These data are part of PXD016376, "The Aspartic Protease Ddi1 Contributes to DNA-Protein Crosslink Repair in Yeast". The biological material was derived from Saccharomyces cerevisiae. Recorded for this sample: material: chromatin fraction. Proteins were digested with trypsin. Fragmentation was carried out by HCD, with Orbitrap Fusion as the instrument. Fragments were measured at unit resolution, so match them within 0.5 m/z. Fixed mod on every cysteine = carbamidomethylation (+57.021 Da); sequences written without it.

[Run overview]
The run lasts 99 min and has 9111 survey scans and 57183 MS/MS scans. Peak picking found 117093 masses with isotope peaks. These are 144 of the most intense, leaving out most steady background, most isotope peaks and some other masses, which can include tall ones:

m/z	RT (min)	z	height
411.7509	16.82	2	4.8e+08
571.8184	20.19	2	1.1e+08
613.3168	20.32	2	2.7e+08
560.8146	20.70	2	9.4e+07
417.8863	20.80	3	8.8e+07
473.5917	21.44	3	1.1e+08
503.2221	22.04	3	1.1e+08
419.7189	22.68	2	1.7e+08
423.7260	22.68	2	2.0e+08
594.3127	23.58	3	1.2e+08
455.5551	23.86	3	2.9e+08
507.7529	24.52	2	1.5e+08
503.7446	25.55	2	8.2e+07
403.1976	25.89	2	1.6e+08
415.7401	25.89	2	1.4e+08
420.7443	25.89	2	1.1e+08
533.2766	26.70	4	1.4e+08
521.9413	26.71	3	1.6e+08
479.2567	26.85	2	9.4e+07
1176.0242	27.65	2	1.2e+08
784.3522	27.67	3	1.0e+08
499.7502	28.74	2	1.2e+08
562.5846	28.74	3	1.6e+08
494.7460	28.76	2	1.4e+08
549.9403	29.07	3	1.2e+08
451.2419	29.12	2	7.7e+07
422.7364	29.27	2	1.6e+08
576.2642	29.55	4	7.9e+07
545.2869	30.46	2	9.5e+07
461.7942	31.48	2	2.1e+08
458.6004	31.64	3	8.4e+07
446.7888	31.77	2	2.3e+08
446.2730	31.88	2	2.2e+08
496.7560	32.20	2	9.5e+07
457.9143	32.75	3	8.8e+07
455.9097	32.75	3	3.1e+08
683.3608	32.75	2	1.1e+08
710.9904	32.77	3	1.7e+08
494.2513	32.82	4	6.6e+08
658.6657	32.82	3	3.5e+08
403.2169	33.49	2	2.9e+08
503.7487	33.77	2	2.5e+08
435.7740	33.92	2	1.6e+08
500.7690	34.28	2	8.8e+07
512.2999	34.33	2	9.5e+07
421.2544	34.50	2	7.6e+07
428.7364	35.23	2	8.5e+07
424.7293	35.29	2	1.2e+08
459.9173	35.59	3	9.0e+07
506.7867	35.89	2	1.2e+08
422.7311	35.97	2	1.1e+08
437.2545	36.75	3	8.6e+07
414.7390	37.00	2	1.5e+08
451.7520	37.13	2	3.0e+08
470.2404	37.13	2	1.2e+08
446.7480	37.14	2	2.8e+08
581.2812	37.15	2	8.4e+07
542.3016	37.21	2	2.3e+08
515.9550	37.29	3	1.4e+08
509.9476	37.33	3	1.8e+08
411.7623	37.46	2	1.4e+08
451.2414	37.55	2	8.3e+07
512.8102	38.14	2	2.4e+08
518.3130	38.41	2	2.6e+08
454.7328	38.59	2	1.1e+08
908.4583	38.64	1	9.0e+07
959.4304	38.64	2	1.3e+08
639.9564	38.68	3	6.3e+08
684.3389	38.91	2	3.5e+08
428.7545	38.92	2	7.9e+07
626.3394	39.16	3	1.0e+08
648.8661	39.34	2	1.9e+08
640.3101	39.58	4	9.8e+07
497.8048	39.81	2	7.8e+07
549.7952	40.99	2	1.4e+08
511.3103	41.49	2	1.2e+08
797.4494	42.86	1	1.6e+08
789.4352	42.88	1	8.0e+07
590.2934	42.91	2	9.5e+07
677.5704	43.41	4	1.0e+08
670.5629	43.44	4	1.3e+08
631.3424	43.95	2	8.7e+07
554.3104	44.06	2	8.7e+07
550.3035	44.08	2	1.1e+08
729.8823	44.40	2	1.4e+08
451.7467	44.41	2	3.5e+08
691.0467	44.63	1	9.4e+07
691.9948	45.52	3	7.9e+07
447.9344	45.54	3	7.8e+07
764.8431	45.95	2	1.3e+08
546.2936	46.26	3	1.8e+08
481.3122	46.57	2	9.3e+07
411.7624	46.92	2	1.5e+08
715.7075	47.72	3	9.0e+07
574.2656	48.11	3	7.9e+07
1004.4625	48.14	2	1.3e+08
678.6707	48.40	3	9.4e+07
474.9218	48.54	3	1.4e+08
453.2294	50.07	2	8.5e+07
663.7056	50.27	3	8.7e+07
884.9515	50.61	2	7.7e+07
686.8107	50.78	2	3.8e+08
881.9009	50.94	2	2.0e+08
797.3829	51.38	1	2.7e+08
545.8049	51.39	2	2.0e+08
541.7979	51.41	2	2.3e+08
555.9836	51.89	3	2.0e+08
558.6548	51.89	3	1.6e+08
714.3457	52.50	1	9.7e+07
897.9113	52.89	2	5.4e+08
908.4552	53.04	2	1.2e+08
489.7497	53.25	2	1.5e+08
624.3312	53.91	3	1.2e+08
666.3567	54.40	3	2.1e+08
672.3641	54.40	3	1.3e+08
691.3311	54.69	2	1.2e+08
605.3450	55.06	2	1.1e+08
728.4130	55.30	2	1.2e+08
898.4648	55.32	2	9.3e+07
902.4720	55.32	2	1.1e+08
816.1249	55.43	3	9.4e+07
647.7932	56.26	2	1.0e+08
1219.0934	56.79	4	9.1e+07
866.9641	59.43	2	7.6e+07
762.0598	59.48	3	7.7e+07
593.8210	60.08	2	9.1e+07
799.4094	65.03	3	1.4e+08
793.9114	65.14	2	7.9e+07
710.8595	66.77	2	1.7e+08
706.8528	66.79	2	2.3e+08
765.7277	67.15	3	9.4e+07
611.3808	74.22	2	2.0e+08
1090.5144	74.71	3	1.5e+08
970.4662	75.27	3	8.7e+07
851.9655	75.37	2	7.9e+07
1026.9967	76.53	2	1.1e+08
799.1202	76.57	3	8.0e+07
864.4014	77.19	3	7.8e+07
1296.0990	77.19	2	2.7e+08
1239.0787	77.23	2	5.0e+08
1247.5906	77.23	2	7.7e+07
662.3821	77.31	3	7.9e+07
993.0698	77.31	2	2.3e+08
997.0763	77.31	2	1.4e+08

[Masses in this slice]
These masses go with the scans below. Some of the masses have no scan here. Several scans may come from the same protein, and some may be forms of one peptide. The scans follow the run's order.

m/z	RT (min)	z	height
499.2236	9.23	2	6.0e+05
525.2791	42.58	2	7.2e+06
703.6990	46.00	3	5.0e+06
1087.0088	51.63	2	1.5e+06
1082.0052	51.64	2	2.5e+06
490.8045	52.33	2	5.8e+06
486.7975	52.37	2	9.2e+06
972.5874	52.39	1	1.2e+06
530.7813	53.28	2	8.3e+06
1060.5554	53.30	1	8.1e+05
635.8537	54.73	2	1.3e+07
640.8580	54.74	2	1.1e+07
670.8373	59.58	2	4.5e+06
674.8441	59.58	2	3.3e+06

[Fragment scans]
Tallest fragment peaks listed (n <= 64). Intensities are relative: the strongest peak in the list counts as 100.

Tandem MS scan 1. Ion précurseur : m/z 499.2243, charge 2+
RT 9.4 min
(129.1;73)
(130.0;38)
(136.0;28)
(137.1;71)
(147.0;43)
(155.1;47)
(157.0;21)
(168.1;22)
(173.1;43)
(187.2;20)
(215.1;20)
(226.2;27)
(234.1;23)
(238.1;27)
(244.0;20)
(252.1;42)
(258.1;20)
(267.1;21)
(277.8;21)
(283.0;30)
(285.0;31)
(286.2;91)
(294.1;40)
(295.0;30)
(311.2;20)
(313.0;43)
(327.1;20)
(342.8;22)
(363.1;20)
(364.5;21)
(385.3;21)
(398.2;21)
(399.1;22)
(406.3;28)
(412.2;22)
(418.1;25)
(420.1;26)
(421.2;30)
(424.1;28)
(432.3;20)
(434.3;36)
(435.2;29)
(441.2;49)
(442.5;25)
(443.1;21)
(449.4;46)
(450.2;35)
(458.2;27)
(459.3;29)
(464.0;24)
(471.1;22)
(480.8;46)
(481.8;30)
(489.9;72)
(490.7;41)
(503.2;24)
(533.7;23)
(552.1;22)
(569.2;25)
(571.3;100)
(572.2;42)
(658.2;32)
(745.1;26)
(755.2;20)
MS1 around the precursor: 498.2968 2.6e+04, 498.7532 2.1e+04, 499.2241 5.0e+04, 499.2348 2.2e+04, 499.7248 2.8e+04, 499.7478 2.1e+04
Peak labels: 147.0: y1 +K, 294.1: y2 +F, 441.2: y3 +M[Oxidation], 569.2: y4 +Q, 285.0: y4 2+, 129.1: y1-H2O, 424.1: y3-NH3, 168.1: b2-H2O, 283.0: b3-NH3, 489.9: prec-H2O 2+
Call: QGNEQM[Oxidation]FK (secure, 99%)
Source protein: Transaminated amino acid decarboxylase (ARO10, Q06408)

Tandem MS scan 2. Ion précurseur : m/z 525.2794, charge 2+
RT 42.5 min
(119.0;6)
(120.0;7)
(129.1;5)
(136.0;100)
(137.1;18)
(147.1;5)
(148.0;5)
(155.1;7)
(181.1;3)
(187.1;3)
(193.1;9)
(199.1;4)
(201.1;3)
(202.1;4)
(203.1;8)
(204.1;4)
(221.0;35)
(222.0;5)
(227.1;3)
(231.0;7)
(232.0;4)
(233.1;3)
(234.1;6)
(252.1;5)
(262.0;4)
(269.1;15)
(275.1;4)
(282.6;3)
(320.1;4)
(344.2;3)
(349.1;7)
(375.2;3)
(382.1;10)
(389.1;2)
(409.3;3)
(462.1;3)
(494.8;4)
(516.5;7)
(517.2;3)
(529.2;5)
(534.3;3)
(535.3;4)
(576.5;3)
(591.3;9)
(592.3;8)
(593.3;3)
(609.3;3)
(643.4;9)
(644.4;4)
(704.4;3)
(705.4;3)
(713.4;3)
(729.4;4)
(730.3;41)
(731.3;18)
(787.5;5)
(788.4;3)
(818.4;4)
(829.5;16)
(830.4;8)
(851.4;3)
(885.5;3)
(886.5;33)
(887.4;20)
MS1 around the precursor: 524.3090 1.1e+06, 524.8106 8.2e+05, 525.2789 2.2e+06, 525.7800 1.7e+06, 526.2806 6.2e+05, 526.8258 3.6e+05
Peak labels: 155.1: y1 +K[Label:13C(6)15N(2)], 269.1: y2 +N, 382.1: y3 +L, 529.2: y4 +F, 643.4: y5 +N, 730.3: y6 +S, 829.5: y7 +V, 886.5: y8 +G, 221.0: b2 +YG, 320.1: b3 +V, 252.1: y2-NH3, 713.4: y6-NH3, 203.1: b2-H2O, 389.1: b4-H2O, 193.1: a2, 120.0: Imm-F, 644.4: y5 isotope, 731.3: y6 isotope, 830.4: y7 isotope, 887.4: y8 isotope
Call: YGVSNFLNK[Label:13C(6)15N(2)] (secure, 99%)
Source protein: Transaminated amino acid decarboxylase (ARO10, Q06408)

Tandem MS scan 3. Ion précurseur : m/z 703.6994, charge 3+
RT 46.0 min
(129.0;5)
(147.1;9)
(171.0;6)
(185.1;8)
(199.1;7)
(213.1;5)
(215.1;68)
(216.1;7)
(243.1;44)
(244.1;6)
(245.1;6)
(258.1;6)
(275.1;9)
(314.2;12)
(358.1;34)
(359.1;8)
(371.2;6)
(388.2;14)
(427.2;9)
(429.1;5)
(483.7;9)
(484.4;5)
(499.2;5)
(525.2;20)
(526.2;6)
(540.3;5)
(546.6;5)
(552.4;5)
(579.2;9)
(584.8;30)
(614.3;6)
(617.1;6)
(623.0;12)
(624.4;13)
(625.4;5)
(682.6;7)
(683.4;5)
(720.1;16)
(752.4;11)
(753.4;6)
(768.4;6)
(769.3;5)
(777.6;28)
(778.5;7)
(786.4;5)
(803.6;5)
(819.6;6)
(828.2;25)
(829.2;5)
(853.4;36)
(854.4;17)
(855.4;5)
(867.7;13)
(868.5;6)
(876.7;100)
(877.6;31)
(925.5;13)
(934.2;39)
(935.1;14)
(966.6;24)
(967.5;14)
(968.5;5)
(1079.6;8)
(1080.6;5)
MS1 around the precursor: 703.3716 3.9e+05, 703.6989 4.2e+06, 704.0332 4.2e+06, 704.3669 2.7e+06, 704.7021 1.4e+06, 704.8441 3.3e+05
Peak labels: 147.1: y1 +K, 275.1: y2 +Q, 388.2: y3 +L, 525.2: y4 +H, 624.4: y5 +V, 752.4: y6 +Q, 853.4: y7 +T, 966.6: y8 +I, 483.7: y8 2+, 1079.6: y9 +I, 540.3: y9 2+, 720.1: y13 2+, 777.6: y14 2+ +N[Deamidated], 828.2: y15 2+ +T, 876.7: y16 2+ +P, 584.8: y16 3+, 934.2: y17 2+ +D, 623.0: y17 3+, 243.1: b2 +LE, 358.1: b3 +D, 258.1: y2-NH3, 371.2: y3-NH3, 867.7: y16-H2O 2+, 215.1: a2, 427.2: a4 or y7 2+, 359.1: b3 isotope, 526.2: y4 isotope, 625.4: y5 isotope, 753.4: y6 isotope, 854.4: y7 isotope, 967.5: y8 isotope, 1080.6: y9 isotope
Call: LEDPTN[Deamidated]GQSSIITQVHLQK (probable, 95%)
Source protein: Transaminated amino acid decarboxylase (ARO10, Q06408)

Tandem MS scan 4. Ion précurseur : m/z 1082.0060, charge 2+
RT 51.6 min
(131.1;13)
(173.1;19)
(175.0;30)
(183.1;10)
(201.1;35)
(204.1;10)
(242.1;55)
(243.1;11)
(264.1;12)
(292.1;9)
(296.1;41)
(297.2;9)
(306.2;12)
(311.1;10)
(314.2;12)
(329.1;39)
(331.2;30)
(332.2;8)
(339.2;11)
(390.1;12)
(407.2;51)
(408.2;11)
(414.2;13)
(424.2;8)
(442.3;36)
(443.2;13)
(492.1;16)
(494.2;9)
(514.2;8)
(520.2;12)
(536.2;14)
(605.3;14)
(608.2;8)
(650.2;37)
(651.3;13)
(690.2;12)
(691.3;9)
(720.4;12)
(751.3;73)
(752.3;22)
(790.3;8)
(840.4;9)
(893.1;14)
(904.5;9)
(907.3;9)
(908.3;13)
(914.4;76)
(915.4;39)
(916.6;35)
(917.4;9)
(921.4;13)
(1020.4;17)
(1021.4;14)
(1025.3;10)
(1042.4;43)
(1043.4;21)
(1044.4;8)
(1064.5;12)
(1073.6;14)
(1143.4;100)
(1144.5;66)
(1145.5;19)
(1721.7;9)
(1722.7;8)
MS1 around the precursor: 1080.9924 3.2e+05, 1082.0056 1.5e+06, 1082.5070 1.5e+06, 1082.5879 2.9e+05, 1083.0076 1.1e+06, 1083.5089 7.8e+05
Peak labels: 175.0: y1 +R, 306.2: y2 +M, 407.2: y3 +T, 536.2: y4 +E, 650.2: y5 +N, 751.3: y6 +T, 914.4: y7 +Y, 1042.4: y8 +Q, 1143.4: y9 +T, 1721.7: y14, 201.1: b2 +LS, 314.2: b3 +L, 442.3: b4 +Q, 605.3: b5 +Y, 720.4: b6 +D, 921.4: b8 +SN, 1020.4: b9 +V, 390.1: y3-NH3, 183.1: b2-H2O, 296.1: b3-H2O, 424.2: b4-H2O, 790.3: b7-NH3, 904.5: b8-NH3, 173.1: a2, 414.2: a4, 408.2: y3 isotope, 443.2: b4 isotope, 651.3: y5 isotope, 752.3: y6 isotope, 915.4: y7 isotope, 1021.4: b9 isotope, 1043.4: y8 isotope, 1144.5: y9 isotope, 1722.7: y14 isotope
Call: LSLQYDSNVTQYTNETMR (secure, 99%)
Source protein: Transaminated amino acid decarboxylase (ARO10, Q06408)

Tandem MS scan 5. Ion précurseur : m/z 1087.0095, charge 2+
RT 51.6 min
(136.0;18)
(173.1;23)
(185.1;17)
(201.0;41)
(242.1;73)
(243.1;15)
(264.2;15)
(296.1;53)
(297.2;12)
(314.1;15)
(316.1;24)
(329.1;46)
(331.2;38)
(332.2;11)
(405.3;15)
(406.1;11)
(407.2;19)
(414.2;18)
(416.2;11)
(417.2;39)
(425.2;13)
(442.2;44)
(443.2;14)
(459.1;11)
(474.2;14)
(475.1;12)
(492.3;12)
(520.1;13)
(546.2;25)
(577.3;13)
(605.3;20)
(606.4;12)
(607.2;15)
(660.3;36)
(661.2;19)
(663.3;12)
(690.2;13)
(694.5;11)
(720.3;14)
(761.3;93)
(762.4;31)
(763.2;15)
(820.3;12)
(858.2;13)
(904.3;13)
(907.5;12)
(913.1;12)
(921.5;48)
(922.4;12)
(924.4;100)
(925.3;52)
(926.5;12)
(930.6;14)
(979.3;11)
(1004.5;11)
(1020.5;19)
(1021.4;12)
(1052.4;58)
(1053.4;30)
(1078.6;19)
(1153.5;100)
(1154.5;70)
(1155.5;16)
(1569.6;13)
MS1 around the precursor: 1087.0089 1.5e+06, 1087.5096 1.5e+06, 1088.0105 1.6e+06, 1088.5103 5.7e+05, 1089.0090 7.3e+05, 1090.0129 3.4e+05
Compared with scan 4, the neutral mass is about 10.01 Da heavier. Recurring here: scan 4's b2, b3, b4, b5, b6 and b9. Shifted by that mass: scan 4's y1 to 185.1, y2 to 316.1, y3 to 417.2, y4 to 546.2, y5 to 660.3.
Peak labels: 185.1: y1 +R[Label:13C(6)15N(4)], 316.1: y2 +M, 417.2: y3 +T, 546.2: y4 +E, 660.3: y5 +N, 761.3: y6 +T, 924.4: y7 +Y, 1052.4: y8 +Q, 1153.5: y9 +T, 930.6: y15 2+, 201.0: b2 +LS, 314.1: b3 +L, 442.2: b4 +Q, 605.3: b5 +Y, 720.3: b6 +D, 1020.5: b9 +SNV, 296.1: b3-H2O, 425.2: b4-NH3, 904.3: b8-NH3, 173.1: a2, 414.2: a4, 577.3: a5 or y9 2+, 921.5: b8 or y15-H2O 2+, 136.0: Imm-Y, 443.2: b4 isotope, 661.2: y5 isotope, 762.4: y6 isotope, 925.3: y7 isotope, 1021.4: b9 isotope, 1053.4: y8 isotope, 1154.5: y9 isotope
Call: LSLQYDSNVTQYTNETMR[Label:13C(6)15N(4)] (secure, 99%)
Source protein: Transaminated amino acid decarboxylase (ARO10, Q06408)

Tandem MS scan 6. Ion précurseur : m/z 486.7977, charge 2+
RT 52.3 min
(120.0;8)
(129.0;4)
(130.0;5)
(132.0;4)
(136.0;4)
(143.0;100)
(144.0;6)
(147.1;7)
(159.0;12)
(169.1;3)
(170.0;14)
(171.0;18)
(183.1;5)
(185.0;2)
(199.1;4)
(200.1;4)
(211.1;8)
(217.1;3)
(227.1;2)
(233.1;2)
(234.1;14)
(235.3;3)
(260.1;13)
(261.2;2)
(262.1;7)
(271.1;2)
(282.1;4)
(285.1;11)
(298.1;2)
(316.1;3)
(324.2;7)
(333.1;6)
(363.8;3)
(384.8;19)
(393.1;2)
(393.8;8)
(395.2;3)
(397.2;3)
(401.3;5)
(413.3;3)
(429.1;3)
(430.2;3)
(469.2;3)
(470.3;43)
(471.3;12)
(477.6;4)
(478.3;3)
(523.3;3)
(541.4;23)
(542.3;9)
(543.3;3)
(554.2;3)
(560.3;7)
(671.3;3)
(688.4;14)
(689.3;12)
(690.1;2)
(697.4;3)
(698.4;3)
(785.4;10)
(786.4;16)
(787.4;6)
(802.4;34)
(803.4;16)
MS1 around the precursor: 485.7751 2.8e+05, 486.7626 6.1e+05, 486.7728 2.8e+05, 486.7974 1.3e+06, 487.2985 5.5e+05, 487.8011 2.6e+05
Peak labels: 147.1: y1 +K, 260.1: y2 +L, 470.3: y4 +PI, 541.4: y5 +A, 688.4: y6 +F, 802.4: y7 +N, 171.0: b2 +GI, 285.1: b3 +N, 129.0: y1-H2O, 130.0: y1-NH3, 523.3: y5-H2O, 671.3: y6-NH3, 785.4: y7-NH3, 143.0: a2, 120.0: Imm-F, 471.3: y4 isotope, 542.3: y5 isotope, 803.4: y7 isotope
Call: GINFAPILK (secure, 99%)
Source protein: Transaminated amino acid decarboxylase (ARO10, Q06408)

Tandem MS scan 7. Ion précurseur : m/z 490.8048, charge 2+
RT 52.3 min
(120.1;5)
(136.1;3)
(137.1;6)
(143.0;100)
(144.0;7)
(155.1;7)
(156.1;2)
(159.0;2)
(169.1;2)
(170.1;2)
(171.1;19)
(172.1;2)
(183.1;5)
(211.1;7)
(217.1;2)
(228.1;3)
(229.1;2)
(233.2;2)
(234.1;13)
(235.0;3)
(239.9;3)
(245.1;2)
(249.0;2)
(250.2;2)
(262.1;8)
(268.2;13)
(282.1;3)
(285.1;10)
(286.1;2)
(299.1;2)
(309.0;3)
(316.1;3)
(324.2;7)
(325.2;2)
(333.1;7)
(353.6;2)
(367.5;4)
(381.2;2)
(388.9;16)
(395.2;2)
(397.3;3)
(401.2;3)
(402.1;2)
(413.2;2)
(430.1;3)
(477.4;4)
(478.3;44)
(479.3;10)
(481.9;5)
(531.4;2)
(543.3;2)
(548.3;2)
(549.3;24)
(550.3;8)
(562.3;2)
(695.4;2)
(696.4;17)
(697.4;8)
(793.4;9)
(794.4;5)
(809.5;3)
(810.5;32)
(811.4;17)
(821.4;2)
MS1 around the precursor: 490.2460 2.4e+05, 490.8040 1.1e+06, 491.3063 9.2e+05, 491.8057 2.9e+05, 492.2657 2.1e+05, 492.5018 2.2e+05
Against scan 6, this peptide measures about 8.01 Da heavier. Shared peaks include that scan's b2 and b3. Moved by the same mass: scan 6's y1 to 155.1, y2 to 268.2, y4 to 478.3, y5 to 549.3, y6 to 696.4.
Peak labels: 155.1: y1 +K[Label:13C(6)15N(2)], 268.2: y2 +L, 381.2: y3 +I, 478.3: y4 +P, 549.3: y5 +A, 696.4: y6 +F, 810.5: y7 +N, 171.1: b2 +GI, 285.1: b3 +N, 137.1: y1-H2O, 250.2: y2-H2O, 793.4: y7-NH3, 143.0: a2, 120.1: Imm-F, 479.3: y4 isotope, 550.3: y5 isotope, 697.4: y6 isotope, 794.4: y7-NH3 isotope, 811.4: y7 isotope
Call: GINFAPILK[Label:13C(6)15N(2)] (secure, 99%)
Source protein: Transaminated amino acid decarboxylase (ARO10, Q06408)

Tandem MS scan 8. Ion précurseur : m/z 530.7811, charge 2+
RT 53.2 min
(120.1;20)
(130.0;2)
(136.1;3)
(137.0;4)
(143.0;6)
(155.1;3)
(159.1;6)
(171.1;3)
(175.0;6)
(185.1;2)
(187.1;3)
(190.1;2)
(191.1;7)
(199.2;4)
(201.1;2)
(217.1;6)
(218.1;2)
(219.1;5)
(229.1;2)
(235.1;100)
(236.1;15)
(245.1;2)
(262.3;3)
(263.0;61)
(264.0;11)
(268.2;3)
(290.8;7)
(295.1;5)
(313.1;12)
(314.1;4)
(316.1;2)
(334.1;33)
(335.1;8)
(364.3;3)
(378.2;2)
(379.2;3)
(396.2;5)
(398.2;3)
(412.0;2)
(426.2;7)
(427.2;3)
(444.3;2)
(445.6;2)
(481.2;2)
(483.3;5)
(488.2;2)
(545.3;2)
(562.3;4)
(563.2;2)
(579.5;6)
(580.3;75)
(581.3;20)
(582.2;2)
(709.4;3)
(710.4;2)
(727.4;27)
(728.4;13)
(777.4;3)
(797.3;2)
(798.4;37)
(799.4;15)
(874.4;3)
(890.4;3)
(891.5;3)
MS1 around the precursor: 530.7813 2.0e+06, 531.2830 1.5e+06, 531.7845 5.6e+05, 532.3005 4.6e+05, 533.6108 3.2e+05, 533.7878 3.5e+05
Peak labels: 155.1: y1 +K[Label:13C(6)15N(2)], 268.2: y2 +L, 396.2: y3 +Q, 483.3: y4 +S, 580.3: y5 +P, 727.4: y6 +F, 798.4: y7 +A, 263.0: b2 +DF, 334.1: b3 +A, 481.2: b4 +F, 378.2: y3-H2O, 379.2: y3-NH3, 562.3: y5-H2O, 709.4: y6-H2O, 245.1: b2-H2O, 316.1: b3-H2O, 235.1: a2, 120.1: Imm-F, 581.3: y5 isotope, 728.4: y6 isotope, 799.4: y7 isotope
Call: DFAFPSQLK[Label:13C(6)15N(2)] (secure, 99%)
Source protein: Transaminated amino acid decarboxylase (ARO10, Q06408)

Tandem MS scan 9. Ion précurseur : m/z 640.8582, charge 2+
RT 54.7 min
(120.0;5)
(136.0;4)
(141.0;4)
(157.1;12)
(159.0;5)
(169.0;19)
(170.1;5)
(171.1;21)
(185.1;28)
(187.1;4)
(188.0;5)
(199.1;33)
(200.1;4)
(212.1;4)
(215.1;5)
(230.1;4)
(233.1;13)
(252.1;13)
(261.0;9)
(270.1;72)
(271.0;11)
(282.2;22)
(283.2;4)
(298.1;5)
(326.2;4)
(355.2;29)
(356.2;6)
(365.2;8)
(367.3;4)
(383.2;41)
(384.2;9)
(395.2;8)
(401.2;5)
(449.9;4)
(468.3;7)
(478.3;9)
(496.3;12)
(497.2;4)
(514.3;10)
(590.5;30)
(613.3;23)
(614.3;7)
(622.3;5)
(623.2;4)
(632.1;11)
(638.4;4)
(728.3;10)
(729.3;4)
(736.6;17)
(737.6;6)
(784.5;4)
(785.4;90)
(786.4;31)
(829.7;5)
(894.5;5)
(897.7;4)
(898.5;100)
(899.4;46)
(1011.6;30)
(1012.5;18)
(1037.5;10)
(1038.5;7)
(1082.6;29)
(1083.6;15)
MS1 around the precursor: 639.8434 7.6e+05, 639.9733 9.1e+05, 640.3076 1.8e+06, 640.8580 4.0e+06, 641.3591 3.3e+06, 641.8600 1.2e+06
Peak labels: 185.1: y1 +R[Label:13C(6)15N(4)], 401.2: y3 +TD, 514.3: y4 +L, 613.3: y5 +V, 728.3: y6 +D, 785.4: y7 +G, 898.5: y8 +L, 449.9: y8 2+, 1011.6: y9 +I, 1082.6: y10 +A, 590.5: y11 2+ +P, 199.1: b2 +TP, 270.1: b3 +A, 383.2: b4 +I, 496.3: b5 +L, 282.2: y2-H2O, 252.1: b3-H2O, 365.2: b4-H2O, 478.3: b5-H2O, 171.1: a2, 355.2: a4, 468.3: a5, 632.1: prec-H2O 2+, 614.3: y5 isotope, 729.3: y6 isotope, 786.4: y7 isotope, 899.4: y8 isotope, 1012.5: y9 isotope, 1083.6: y10 isotope
Call: TPAILGDVLTDR[Label:13C(6)15N(4)] (secure, 99%)
Source protein: Transaminated amino acid decarboxylase (ARO10, Q06408)

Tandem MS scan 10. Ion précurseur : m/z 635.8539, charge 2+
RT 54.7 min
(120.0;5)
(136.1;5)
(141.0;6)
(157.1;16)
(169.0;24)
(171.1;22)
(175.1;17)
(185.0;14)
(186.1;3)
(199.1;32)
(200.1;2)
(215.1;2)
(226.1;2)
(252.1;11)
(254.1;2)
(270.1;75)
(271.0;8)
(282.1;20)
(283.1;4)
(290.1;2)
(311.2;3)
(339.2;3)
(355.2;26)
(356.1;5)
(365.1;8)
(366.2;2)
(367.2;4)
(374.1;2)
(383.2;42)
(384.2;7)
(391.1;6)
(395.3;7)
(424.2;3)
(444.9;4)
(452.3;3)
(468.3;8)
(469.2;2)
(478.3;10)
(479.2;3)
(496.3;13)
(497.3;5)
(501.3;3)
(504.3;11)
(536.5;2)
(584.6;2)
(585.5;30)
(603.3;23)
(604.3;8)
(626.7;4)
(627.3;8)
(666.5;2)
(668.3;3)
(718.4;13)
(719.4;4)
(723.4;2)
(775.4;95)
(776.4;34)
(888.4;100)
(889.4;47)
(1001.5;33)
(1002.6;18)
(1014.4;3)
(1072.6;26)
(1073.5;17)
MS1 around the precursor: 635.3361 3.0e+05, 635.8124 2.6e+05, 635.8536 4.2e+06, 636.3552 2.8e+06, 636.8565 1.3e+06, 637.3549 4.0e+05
Against scan 9, this peptide measures about 10.01 Da lighter. Shared peaks include scan 9's b2, b3, b4 and b5. Shifted by that mass: scan 9's y1 to 175.1, y3 to 391.1, y4 to 504.3, y5 to 603.3, y6 to 718.4.
Peak labels: 175.1: y1 +R, 290.1: y2 +D, 391.1: y3 +T, 504.3: y4 +L, 603.3: y5 +V, 718.4: y6 +D, 775.4: y7 +G, 888.4: y8 +L, 1001.5: y9 +I, 501.3: y9 2+, 1072.6: y10 +A, 585.5: y11 2+ +P, 199.1: b2 +TP, 270.1: b3 +A, 383.2: b4 +I, 496.3: b5 +L, 668.3: b7 +GD, 157.1: y1-H2O, 374.1: y3-NH3, 252.1: b3-H2O, 365.1: b4-H2O, 478.3: b5-H2O, 171.1: a2, 355.2: a4, 468.3: a5, 384.2: b4 isotope, 479.2: b5-H2O isotope, 497.3: b5 isotope, 604.3: y5 isotope, 719.4: y6 isotope, 776.4: y7 isotope, 889.4: y8 isotope, 1002.6: y9 isotope, 1073.5: y10 isotope
Call: TPAILGDVLTDR (secure, 99%)
Source protein: Transaminated amino acid decarboxylase (ARO10, Q06408)

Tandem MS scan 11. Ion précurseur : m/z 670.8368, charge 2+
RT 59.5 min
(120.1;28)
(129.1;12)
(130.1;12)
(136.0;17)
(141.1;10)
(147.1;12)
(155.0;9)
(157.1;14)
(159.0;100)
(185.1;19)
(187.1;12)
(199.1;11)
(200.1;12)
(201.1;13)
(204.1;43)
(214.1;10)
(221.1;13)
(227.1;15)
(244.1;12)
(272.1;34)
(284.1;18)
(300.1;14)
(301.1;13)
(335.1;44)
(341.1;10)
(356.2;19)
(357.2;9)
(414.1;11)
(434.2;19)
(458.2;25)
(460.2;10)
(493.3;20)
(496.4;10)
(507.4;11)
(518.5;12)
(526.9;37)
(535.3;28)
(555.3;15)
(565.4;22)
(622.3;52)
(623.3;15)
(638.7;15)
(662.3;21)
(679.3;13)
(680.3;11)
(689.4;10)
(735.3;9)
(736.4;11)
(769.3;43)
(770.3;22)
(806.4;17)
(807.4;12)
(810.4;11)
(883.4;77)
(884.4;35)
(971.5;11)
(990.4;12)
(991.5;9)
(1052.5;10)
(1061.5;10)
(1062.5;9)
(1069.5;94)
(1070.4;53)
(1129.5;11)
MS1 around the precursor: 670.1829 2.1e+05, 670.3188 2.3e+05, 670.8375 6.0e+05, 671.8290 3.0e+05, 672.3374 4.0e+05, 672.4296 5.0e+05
Peak labels: 147.1: y1 +K, 204.1: y2 +G, 335.1: y3 +M, 434.2: y4 +V, 535.3: y5 +T, 622.3: y6 +S, 769.3: y7 +F, 883.4: y8 +N, 1069.5: y9 +W, 272.1: b3 +TGI, 458.2: b4 +W, 806.4: b7 +NFS, 129.1: y1-H2O, 130.1: y1-NH3, 187.1: y2-NH3, 141.1: b2-H2O, 555.3: b5-NH3, 244.1: a3, 120.1: Imm-F, 623.3: y6 isotope, 770.3: y7 isotope, 884.4: y8 isotope, 1070.4: y9 isotope
Call: TGIWNFSTVMGK (secure, 99%)
Source protein: Transaminated amino acid decarboxylase (ARO10, Q06408)

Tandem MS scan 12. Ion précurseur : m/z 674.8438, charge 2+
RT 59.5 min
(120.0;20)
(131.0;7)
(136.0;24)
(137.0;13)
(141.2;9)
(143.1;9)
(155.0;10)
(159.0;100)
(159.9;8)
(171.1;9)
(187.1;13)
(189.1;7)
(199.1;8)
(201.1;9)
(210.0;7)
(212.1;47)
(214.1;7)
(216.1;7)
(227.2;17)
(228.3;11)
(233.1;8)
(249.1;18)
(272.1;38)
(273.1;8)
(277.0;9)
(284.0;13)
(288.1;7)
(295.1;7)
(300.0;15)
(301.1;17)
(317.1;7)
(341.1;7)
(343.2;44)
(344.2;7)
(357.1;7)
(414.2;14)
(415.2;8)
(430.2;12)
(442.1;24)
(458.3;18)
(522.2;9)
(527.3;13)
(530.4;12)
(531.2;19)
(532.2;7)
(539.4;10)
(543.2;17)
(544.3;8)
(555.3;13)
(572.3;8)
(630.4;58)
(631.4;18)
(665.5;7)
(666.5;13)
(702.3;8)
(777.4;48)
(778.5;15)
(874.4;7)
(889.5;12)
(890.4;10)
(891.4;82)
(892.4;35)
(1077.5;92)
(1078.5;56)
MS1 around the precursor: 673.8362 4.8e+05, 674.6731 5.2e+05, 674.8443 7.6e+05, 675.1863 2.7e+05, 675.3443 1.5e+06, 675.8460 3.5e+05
Compared with scan 11, the neutral mass is about 8.01 Da heavier. The peaks in common include that scan's b3 and b4. Shifted by that mass: that scan's y1 to 155.0, y2 to 212.1, y3 to 343.2, y4 to 442.1, y5 to 543.2.
Peak labels: 155.0: y1 +K[Label:13C(6)15N(2)], 212.1: y2 +G, 343.2: y3 +M, 442.1: y4 +V, 543.2: y5 +T, 630.4: y6 +S, 777.4: y7 +F, 891.4: y8 +N, 1077.5: y9 +W, 539.4: y9 2+, 272.1: b3 +TGI, 458.3: b4 +W, 572.3: b5 +N, 874.4: y8-NH3, 530.4: y9-H2O 2+, 141.2: b2-H2O, 555.3: b5-NH3, 702.3: b6-NH3, 131.0: a2, 430.2: a4, 120.0: Imm-F, 631.4: y6 isotope, 778.5: y7 isotope, 892.4: y8 isotope, 1078.5: y9 isotope
Call: TGIWNFSTVMGK[Label:13C(6)15N(2)] (secure, 99%)
Source protein: Transaminated amino acid decarboxylase (ARO10, Q06408)

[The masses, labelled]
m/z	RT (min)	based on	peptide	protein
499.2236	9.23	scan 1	QGNEQM[Oxidation]FK	ARO10
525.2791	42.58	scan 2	YGVSNFLNK[Label:13C(6)15N(2)]	ARO10
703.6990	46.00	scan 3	LEDPTN[Deamidated]GQSSIITQVHLQK	ARO10
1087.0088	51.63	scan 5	LSLQYDSNVTQYTNETMR[Label:13C(6)15N(4)]	ARO10
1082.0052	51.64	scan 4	LSLQYDSNVTQYTNETMR	ARO10
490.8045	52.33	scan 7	GINFAPILK[Label:13C(6)15N(2)]	ARO10
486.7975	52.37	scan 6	GINFAPILK	ARO10
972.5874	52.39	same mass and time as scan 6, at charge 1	GINFAPILK	ARO10
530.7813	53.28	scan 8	DFAFPSQLK[Label:13C(6)15N(2)]	ARO10
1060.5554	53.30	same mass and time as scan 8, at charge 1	DFAFPSQLK[Label:13C(6)15N(2)]	ARO10
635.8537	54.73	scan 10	TPAILGDVLTDR	ARO10
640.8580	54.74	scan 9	TPAILGDVLTDR[Label:13C(6)15N(4)]	ARO10
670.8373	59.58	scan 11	TGIWNFSTVMGK	ARO10
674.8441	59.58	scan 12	TGIWNFSTVMGK[Label:13C(6)15N(2)]	ARO10

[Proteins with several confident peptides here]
- Scans 1, 2, 3, 4, 5, 6, 7, 8, 9, 10, 11 and 12: 8 peptides of Transaminated amino acid decarboxylase (ARO10, Q06408). These scans cover residues 256-276, 281-292, 365-381, 392-428 and 453-461 of its 635 residues.